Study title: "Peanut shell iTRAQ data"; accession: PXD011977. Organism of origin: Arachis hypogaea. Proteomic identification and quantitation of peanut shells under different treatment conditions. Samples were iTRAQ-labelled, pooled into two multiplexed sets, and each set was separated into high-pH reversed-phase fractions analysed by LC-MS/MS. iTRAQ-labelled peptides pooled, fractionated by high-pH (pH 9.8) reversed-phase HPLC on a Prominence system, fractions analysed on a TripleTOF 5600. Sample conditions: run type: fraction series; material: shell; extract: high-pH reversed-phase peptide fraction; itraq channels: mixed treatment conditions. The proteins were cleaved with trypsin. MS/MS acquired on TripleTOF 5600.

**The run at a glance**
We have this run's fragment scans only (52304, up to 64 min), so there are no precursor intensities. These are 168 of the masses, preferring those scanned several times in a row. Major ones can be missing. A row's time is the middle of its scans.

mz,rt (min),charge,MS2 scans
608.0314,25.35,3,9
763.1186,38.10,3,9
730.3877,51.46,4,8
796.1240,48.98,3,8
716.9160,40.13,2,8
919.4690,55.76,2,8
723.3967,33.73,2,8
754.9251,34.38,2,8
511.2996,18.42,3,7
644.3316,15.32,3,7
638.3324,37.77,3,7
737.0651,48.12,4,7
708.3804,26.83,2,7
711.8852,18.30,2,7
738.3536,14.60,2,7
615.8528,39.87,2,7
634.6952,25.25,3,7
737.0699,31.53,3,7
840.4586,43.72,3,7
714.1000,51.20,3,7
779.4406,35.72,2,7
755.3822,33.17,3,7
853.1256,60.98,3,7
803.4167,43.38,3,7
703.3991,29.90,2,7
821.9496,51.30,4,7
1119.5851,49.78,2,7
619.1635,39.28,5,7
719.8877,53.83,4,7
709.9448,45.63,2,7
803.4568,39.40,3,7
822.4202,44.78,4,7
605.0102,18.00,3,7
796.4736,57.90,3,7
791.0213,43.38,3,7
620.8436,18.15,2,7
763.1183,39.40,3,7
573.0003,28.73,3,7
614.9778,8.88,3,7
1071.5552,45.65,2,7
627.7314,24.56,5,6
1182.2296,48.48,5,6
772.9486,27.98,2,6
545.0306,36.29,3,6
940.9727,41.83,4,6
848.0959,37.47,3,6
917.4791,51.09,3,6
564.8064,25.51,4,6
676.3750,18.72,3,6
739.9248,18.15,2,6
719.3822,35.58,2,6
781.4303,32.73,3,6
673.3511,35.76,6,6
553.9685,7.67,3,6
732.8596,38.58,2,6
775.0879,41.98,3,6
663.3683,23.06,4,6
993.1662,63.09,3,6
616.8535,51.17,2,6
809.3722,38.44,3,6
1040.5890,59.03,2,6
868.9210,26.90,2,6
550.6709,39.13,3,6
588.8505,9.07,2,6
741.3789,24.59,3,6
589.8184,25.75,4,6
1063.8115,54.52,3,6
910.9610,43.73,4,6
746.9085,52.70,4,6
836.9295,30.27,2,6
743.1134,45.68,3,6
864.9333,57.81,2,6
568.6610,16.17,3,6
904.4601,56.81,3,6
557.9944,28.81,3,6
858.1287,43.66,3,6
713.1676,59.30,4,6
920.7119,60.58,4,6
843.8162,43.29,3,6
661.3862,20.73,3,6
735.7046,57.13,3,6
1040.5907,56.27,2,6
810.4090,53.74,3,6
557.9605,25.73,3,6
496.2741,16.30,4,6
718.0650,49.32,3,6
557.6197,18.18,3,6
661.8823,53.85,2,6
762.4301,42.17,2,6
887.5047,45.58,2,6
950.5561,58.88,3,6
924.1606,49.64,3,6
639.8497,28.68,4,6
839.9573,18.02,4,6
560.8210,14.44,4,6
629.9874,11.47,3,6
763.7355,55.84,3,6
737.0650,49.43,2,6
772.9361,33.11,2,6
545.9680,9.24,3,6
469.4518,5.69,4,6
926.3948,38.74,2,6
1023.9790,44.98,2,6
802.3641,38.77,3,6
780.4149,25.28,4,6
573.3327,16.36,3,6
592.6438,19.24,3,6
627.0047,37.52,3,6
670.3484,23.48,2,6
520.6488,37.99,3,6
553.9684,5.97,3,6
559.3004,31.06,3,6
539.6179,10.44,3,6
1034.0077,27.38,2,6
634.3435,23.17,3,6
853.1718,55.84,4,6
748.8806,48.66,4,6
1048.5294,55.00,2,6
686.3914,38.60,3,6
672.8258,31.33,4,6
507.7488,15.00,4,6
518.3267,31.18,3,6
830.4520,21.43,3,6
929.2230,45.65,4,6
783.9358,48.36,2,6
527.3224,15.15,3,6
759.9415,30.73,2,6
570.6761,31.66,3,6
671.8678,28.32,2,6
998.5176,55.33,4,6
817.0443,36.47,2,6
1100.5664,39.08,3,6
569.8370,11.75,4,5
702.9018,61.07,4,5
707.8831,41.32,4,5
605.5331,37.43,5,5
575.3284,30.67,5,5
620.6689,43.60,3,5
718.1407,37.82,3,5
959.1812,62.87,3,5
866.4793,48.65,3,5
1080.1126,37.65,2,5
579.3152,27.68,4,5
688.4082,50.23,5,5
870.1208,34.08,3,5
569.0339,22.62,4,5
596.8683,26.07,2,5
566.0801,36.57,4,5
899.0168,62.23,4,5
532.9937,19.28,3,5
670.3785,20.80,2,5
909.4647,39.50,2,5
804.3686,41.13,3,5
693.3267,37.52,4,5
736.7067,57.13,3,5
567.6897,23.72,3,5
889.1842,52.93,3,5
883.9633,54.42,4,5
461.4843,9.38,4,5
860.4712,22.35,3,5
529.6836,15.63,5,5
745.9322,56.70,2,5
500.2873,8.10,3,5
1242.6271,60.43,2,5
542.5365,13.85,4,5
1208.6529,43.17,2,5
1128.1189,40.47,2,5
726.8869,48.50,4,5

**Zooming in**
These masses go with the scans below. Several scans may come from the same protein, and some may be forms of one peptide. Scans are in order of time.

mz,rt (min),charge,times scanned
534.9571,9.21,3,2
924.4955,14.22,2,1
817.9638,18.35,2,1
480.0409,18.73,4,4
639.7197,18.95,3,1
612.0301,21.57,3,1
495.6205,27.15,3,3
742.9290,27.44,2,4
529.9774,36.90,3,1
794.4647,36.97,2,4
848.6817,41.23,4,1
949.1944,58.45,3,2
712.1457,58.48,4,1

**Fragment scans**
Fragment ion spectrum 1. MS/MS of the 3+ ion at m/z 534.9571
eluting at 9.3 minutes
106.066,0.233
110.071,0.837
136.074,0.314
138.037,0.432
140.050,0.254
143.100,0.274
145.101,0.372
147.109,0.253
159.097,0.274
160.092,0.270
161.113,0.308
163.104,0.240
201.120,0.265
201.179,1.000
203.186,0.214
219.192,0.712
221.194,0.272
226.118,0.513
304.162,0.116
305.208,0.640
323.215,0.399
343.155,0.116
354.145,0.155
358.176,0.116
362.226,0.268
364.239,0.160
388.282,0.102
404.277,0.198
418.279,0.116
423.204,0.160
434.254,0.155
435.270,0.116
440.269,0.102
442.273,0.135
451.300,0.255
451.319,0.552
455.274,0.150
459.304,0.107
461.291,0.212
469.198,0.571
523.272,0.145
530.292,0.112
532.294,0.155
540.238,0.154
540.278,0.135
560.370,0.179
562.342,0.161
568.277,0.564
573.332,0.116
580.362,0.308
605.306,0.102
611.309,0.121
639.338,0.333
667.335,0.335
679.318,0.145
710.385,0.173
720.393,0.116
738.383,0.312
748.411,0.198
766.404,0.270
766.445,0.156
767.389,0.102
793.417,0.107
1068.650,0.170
Match: no reliable match

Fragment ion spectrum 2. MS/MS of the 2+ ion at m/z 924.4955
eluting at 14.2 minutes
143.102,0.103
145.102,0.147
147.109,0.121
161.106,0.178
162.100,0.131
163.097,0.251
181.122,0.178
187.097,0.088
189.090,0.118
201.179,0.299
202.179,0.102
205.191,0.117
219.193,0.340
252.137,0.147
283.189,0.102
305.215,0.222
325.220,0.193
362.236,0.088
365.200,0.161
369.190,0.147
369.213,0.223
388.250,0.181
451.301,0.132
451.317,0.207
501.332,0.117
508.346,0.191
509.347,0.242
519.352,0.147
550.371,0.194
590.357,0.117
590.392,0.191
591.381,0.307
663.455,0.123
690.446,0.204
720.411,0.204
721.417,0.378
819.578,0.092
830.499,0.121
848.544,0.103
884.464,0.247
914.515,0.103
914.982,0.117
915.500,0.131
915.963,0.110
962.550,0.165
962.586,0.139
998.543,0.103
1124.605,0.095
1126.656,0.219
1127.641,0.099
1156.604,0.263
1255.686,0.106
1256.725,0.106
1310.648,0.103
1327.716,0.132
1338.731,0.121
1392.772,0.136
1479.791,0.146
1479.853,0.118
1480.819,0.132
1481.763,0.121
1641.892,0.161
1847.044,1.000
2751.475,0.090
Match: no peptide assigned

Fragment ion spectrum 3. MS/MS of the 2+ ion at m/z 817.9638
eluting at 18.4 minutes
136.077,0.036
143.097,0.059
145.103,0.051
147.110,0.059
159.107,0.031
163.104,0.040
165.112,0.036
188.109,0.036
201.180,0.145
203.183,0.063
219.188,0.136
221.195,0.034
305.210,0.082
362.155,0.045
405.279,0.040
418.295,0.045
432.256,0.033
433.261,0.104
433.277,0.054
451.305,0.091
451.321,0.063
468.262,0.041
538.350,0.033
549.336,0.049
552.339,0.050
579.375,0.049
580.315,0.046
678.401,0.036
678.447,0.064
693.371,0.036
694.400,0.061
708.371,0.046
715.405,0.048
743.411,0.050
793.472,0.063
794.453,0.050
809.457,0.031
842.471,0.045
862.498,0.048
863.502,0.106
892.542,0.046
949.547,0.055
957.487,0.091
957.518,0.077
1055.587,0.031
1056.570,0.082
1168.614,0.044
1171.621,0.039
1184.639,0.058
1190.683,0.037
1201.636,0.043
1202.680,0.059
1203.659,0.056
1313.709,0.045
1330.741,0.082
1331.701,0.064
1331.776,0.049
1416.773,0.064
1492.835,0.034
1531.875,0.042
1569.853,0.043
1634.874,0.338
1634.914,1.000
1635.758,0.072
Match: (+304.21)-QFYVDVQK(+304.21) (near certain, 99%)
Source protein: RNA helicase (Ahy_B09g095296, A0A444XDG9)
Peak assignments: imm Y at 136.08, a1 at 405.28, b1 at 433.28, y1 at 451.32, a2 at 552.34, y2 at 579.38, y3 at 678.45, a3 at 715.41, b3 at 743.41, y4 at 793.47, precursor-17^2 at 809.46, b4 at 842.47, y5 at 892.54, b5 at 957.49, y6 at 1055.59, b6 at 1056.57, b7 at 1184.64, y7 at 1202.68

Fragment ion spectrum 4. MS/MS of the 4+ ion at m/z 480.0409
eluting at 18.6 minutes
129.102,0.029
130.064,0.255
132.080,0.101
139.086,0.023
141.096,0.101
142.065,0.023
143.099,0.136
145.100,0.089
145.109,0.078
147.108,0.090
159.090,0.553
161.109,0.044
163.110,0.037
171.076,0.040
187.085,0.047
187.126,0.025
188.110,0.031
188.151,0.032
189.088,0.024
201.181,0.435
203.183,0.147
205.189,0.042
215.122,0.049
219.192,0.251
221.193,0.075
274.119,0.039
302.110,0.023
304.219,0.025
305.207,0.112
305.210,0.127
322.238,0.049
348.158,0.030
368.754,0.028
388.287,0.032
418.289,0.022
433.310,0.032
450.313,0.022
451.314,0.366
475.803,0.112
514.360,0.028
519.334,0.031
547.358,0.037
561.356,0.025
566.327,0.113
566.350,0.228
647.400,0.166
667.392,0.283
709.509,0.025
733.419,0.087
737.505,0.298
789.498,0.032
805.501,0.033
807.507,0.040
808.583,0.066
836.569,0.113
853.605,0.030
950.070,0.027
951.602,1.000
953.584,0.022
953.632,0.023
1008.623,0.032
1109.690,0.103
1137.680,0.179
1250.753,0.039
Match: (+304.21)-K(+304.21)VDWLTDK(+304.21) (near certain, 99%)
Source protein: RNA helicase (Ahy_B09g095296, A0A444XDG9)
Peak assignments: imm W at 159.09, internal-DW-28 at 274.12, internal-DW at 302.11, whole tag at 305.21, y1 at 451.31, y2 at 566.35, y3 at 667.39, a1 at 709.51, b1 at 737.51, a2 at 808.58, b2 at 836.57, b3 at 951.60, a4 at 1109.69, b4 at 1137.68, b5 at 1250.75

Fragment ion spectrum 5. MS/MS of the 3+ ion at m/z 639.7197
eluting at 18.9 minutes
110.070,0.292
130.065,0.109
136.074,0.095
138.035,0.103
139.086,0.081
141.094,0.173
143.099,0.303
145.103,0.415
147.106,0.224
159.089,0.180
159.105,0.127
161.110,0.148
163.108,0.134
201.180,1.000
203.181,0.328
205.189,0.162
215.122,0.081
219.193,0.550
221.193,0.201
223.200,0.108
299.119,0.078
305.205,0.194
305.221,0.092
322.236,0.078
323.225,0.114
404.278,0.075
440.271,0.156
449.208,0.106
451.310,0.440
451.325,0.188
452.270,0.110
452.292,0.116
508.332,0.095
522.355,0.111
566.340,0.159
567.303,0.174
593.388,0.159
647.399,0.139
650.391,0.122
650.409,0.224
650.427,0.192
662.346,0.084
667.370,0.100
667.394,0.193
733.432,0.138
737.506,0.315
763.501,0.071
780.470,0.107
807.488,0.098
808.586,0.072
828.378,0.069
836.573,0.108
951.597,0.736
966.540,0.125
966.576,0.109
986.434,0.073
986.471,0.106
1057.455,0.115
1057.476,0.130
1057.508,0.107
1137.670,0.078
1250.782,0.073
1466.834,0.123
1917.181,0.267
Same neutral mass as scan 4, in a different charge state and at about the same time. The peaks in common include that scan's b1, b2, b3, b4, y1, y2 and y3.
Match: (+304.21)-K(+304.21)VDWLTDK(+304.21) (near certain, 99%)
Source protein: RNA helicase (Ahy_B09g095296, A0A444XDG9)
Peak assignments: imm W at 159.09, y1 at 451.31, y2 at 566.34, y3 at 667.39, b1 at 737.51, y4 at 780.47, a2 at 808.59, b2 at 836.57, b3 at 951.60, y5 at 966.54, b4 at 1137.67, b5 at 1250.78, b7 at 1466.83

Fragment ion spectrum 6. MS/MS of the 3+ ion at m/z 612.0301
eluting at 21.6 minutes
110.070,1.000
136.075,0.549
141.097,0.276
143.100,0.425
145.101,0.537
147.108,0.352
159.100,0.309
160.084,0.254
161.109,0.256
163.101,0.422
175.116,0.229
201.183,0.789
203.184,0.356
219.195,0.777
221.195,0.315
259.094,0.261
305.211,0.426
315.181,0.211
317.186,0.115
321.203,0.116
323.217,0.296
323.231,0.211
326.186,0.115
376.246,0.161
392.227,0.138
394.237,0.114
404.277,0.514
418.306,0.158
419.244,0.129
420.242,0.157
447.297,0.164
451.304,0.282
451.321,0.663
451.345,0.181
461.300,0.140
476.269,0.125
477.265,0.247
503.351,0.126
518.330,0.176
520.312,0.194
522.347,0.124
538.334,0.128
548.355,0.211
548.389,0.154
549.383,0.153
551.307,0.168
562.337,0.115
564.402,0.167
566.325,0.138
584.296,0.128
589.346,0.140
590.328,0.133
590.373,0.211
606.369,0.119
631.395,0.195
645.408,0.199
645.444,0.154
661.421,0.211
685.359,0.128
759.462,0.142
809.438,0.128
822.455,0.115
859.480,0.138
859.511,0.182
Match: (+304.21)-VSVAESVVNPPK(+304.21) (very likely, 90%)
Source protein: Beta-adaptin-like protein (Ahy_B10g105006, A0A444X7B5)
Peak assignments: whole tag at 305.21, y3^2 at 323.22, b1 at 404.28, y1 at 451.32, b3 at 590.37, precursor-17^3 at 606.37, b4 at 661.42, y4 at 759.46, b6-18 at 859.48

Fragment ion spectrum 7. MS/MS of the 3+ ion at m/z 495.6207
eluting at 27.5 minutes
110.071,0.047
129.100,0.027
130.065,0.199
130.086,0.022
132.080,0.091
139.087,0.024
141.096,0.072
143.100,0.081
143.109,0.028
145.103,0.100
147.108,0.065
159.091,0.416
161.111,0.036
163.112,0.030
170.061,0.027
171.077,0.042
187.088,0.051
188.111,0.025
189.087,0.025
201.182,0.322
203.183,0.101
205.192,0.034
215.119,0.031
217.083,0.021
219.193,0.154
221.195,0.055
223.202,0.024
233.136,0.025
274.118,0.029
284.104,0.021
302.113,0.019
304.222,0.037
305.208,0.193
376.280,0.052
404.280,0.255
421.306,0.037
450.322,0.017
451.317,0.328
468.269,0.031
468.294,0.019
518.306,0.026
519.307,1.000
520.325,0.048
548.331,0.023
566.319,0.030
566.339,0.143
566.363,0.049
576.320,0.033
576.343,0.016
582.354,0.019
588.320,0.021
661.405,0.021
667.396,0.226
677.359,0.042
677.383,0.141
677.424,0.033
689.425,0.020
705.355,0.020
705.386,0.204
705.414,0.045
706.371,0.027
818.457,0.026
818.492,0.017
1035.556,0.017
Against scan 4, this peptide measures about 432.29 Da lighter. Shared peaks include that scan's y1, y2 and y3. Shifted by that mass: scan 4's b2 to 404.28 (b1 here), b3 to 519.31 (b2 here), b4 to 705.39 (b3 here).
Match: (+304.21)-VDWLTDK(+304.21) (near certain, 98%)
Source protein: RNA helicase (Ahy_B09g095296, A0A444XDG9)
Peak assignments: imm W at 159.09, internal-TD-28 at 189.09, internal-TD at 217.08, internal-DW-28 at 274.12, internal-DW at 302.11, a1 at 376.28, b1 at 404.28, y1 at 451.32, b2 at 519.31, y2-18 at 548.33, y2 at 566.34, y3 at 667.40, a3 at 677.38, b3 at 705.39

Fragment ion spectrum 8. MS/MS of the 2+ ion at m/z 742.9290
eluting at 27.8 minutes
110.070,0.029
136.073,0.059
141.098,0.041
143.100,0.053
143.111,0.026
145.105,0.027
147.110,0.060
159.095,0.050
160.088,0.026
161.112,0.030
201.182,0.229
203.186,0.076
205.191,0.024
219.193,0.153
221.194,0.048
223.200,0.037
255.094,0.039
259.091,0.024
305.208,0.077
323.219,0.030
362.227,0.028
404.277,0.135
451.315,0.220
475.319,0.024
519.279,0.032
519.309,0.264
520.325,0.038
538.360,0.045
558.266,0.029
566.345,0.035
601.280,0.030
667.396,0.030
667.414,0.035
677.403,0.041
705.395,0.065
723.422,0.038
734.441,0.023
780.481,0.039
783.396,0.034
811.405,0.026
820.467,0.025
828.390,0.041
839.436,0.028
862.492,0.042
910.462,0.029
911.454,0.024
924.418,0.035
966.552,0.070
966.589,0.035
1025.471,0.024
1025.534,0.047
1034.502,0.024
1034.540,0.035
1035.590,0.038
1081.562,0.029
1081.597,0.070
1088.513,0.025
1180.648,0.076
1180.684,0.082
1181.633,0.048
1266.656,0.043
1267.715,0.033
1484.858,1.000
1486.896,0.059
Same neutral mass as scan 7, in a different charge state and at about the same time. The peaks in common include that scan's b1, b2, b3, y1, y2 and y3.
Match: (+304.21)-VDWLTDK(+304.21) (near certain, 99%)
Source protein: RNA helicase (Ahy_B09g095296, A0A444XDG9)
Peak assignments: imm W at 159.10, b1 at 404.28, y1 at 451.32, b2 at 519.31, y2 at 566.35, y3 at 667.40, a3 at 677.40, b3 at 705.40, y4 at 780.48, y5 at 966.55, b6 at 1034.54, y6 at 1081.60, precursor at 1484.86

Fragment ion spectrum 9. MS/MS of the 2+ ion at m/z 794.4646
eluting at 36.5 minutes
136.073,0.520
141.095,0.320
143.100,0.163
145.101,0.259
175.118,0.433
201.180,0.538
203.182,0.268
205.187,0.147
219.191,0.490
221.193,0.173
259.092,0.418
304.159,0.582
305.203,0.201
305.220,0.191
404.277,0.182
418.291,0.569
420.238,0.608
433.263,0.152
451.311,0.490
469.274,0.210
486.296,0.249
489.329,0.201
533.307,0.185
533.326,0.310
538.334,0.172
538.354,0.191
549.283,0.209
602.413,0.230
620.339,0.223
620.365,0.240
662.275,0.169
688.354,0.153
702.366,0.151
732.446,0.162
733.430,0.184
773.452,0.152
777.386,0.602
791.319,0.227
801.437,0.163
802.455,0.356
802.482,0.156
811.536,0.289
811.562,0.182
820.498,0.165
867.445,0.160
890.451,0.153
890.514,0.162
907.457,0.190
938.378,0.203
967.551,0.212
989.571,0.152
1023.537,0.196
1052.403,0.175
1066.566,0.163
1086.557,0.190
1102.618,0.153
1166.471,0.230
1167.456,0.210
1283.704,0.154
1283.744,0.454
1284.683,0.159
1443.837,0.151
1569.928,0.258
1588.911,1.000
Match: (+304.21)-DELDIVIPTIR (near certain, 99%)
Source protein: UDP-arabinopyranose mutase (Ahy_A05g024137, A0A445D5H5)
Peak assignments: y1 at 175.12, b1 at 420.24, y4-17 at 469.27, y4 at 486.30, b2 at 549.28, b4 at 777.39, y7 at 811.54, b7 at 1102.62

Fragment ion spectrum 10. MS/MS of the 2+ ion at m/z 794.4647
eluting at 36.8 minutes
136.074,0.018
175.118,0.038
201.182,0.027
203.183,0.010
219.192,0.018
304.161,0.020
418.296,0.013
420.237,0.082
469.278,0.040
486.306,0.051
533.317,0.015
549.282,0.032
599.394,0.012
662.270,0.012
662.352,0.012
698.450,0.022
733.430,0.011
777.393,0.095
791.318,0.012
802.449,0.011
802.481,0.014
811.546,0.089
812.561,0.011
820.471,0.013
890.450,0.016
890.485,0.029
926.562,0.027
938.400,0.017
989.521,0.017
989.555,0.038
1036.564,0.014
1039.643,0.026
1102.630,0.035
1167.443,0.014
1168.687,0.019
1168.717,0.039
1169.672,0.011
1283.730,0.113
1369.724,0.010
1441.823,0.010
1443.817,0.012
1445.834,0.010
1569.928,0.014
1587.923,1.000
Same precursor as scan 9 and at about the same time. The peaks in common include that scan's b1, b2, b4, b7, y1, y4 and y7.
Match: (+304.21)-DELDIVIPTIR (near certain, 99%)
Source protein: UDP-arabinopyranose mutase (Ahy_A05g024137, A0A445D5H5)
Peak assignments: y1 at 175.12, b1 at 420.24, y4-17 at 469.28, y4 at 486.31, b2 at 549.28, y5 at 599.39, y6 at 698.45, b4 at 777.39, y7 at 811.55, b5 at 890.49, y8 at 926.56, b6 at 989.56, y9 at 1039.64, b7 at 1102.63, y10 at 1168.69, precursor at 1587.92

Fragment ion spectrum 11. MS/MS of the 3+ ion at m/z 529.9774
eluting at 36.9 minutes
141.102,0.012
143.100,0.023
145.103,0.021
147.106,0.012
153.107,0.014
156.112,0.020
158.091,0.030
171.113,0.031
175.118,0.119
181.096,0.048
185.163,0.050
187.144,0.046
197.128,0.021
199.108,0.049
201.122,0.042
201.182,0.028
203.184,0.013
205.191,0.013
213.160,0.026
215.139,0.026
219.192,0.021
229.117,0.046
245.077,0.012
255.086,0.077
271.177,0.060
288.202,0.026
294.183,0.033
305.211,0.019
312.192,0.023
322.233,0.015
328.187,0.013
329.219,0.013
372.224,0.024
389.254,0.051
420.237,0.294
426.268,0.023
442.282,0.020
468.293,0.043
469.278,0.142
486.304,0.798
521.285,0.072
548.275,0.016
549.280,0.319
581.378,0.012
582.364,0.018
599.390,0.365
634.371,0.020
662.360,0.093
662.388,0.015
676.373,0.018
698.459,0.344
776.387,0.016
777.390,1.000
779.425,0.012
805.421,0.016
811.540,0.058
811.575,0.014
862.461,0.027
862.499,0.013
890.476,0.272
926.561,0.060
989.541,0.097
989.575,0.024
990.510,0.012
Same neutral mass as scan 9, in a different charge state and at about the same time. The peaks in common include scan 9's b1, b2, b4, y1, y4 and y7.
Match: (+304.21)-DELDIVIPTIR (near certain, 99%)
Source protein: UDP-arabinopyranose mutase (Ahy_A05g024137, A0A445D5H5)
Peak assignments: y1-17 at 158.09, internal-PT-28 at 171.11, y1 at 175.12, internal-PT-18 at 181.10, internal-IV-28 at 185.16, internal-TI-28 at 187.14, internal-TI-18 at 197.13, internal-PT at 199.11, internal-LD-28 at 201.12, internal-IV at 213.16, internal-TI at 215.14, internal-LD at 229.12, y2-17 at 271.18, y2 at 288.20, internal-IPT-18 at 294.18, whole tag at 305.21, internal-IPT at 312.19, internal-DIV at 328.19, y3-17 at 372.22, y3 at 389.25, b1 at 420.24, y4-18 at 468.29, y4-17 at 469.28, y4 at 486.30, a2 at 521.29, b2 at 549.28, y5-18 at 581.38, y5-17 at 582.36, y5 at 599.39, a3 at 634.37, b3 at 662.36, y6 at 698.46, b4 at 777.39, y7 at 811.54, b5 at 890.48, y8 at 926.56, b6 at 989.54

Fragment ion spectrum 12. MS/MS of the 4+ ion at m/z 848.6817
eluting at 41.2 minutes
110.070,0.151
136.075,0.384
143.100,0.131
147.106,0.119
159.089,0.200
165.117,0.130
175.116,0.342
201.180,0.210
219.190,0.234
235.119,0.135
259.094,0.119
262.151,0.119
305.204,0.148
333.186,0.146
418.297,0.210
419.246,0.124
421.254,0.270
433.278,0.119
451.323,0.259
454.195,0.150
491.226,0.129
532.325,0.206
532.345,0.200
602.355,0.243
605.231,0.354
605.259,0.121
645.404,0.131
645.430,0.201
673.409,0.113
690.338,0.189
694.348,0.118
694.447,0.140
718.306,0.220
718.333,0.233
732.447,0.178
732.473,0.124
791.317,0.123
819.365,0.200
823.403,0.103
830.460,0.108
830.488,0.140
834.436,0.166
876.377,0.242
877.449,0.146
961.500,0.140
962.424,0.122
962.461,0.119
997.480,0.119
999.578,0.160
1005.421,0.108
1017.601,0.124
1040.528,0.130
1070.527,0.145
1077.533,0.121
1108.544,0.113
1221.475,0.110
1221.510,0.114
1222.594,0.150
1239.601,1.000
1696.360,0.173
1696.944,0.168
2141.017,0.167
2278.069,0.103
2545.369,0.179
Match: (+304.21)-NLLSPSTPHFFNTLYDPYREGTDFVR as its M+1 isotope (likely, 80%); alternatively (+304.21)-NLLSPSTPHFFN(+0.98)TLYDPYREGTDFVR (long shot, 10%)
Either deamidation, or the instrument picked a heavier isotope.
Source protein: UDP-arabinopyranose mutase (Ahy_A05g024137, A0A445D5H5)
Peak assignments under the best match: imm H at 110.07, imm Y at 136.08, y1 at 175.12, y3 at 421.25, b2 at 532.35, b3 at 645.43, y6 at 694.35, b4 at 732.45, y7 at 823.40, b12^2 at 830.46, y8-18 at 961.50, y8-17 at 962.46, b7-18 at 999.58, b7 at 1017.60, y17^2 at 1070.53, y10-17 at 1222.59, y10 at 1239.60

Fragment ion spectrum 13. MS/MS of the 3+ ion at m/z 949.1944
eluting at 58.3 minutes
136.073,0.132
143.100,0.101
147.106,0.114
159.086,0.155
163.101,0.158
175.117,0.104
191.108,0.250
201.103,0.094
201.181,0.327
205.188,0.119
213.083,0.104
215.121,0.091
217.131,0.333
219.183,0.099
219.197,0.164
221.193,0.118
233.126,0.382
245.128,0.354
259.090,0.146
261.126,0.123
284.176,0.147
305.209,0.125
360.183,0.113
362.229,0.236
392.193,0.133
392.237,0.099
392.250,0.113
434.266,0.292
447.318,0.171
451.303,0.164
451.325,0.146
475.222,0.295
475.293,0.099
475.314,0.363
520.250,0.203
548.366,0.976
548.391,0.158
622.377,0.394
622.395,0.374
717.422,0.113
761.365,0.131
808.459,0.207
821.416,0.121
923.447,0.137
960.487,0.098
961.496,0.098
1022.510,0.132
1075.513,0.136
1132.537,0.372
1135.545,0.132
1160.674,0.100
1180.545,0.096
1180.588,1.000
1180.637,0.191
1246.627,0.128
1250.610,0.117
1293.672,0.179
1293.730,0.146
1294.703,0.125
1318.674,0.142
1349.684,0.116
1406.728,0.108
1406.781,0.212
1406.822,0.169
Match: (+304.21)-GIFWQEDIIPFFQSATLPK(+304.21) (near certain, 99%)
Source protein: UDP-arabinopyranose mutase (Ahy_A05g024137, A0A445D5H5)
Peak assignments: whole tag at 305.21, b1 at 362.23, internal-PFF at 392.19, a2 at 447.32, y1 at 451.33, b2 at 475.31, internal-PFFQ at 520.25, y2 at 548.37, b3 at 622.40, b4 at 808.46, b7 at 1180.59, b8 at 1293.67, b9 at 1406.78

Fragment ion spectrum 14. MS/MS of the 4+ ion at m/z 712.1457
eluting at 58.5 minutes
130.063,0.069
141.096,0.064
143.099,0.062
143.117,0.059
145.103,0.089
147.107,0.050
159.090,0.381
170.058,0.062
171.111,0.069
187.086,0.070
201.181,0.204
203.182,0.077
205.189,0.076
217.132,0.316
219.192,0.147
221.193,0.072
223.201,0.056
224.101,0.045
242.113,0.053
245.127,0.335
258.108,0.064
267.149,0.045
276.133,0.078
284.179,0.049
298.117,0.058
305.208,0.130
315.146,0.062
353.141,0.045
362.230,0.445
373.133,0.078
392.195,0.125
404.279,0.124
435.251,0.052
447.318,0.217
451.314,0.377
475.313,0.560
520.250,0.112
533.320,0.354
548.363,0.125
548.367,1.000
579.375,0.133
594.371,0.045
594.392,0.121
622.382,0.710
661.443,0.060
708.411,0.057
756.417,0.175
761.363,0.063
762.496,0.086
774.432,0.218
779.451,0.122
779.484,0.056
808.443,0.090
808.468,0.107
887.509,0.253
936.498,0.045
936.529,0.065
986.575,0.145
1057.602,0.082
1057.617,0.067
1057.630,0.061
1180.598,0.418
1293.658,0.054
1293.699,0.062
The same neutral mass as scan 13, at another charge and at about the same time. Shared peaks include that scan's b1, b2, b3, b4, b7, b8, y1 and y2.
Match: (+304.21)-GIFWQEDIIPFFQSATLPK(+304.21) (near certain, 99%)
Source protein: UDP-arabinopyranose mutase (Ahy_A05g024137, A0A445D5H5)
Peak assignments: imm W at 159.09, internal-PF-28 at 217.13, internal-PF at 245.13, internal-QE at 258.11, internal-FQ at 276.13, whole tag at 305.21, b1 at 362.23, internal-QED at 373.13, internal-PFF at 392.20, a2 at 447.32, y1 at 451.31, b2 at 475.31, internal-PFFQ at 520.25, y2 at 548.37, a3 at 594.39, b3 at 622.38, y3 at 661.44, y4 at 762.50, b4 at 808.47, b5 at 936.53, b7 at 1180.60, b8 at 1293.66

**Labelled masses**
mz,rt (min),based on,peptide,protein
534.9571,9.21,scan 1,unknown,-
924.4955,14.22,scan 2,unknown,-
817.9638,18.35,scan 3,(+304.21)-QFYVDVQK(+304.21),RNA helicase (A0A444XDG9)
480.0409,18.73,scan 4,(+304.21)-K(+304.21)VDWLTDK(+304.21),RNA helicase (A0A444XDG9)
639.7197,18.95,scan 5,(+304.21)-K(+304.21)VDWLTDK(+304.21),RNA helicase (A0A444XDG9)
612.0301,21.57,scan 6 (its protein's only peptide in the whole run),(+304.21)-VSVAESVVNPPK(+304.21),Beta-adaptin-like protein (A0A444X7B5) (rests on one peptide)
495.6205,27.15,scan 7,(+304.21)-VDWLTDK(+304.21),RNA helicase (A0A444XDG9)
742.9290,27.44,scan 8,(+304.21)-VDWLTDK(+304.21),RNA helicase (A0A444XDG9)
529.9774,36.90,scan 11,(+304.21)-DELDIVIPTIR,UDP-arabinopyranose mutase (A0A445D5H5)
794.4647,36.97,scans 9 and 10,(+304.21)-DELDIVIPTIR,UDP-arabinopyranose mutase (A0A445D5H5)
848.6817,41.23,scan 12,(+304.21)-NLLSPSTPHFFNTLYDPYREGTDFVR as its M+1 isotope (uncertain),UDP-arabinopyranose mutase (A0A445D5H5)
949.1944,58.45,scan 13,(+304.21)-GIFWQEDIIPFFQSATLPK(+304.21),UDP-arabinopyranose mutase (A0A445D5H5)
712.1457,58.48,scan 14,(+304.21)-GIFWQEDIIPFFQSATLPK(+304.21),UDP-arabinopyranose mutase (A0A445D5H5)

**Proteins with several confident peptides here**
- Scans 3, 4, 5, 7 and 8: 3 peptides of RNA helicase (Ahy_B09g095296, A0A444XDG9). These scans cover residues 273-280 and 309-316 of its 431 residues.
- Scans 9, 10, 11, 12, 13 and 14: 3 peptides of UDP-arabinopyranose mutase (Ahy_A05g024137, A0A445D5H5). These scans cover residues 18-28, 131-156 and 287-305 of its 371 residues.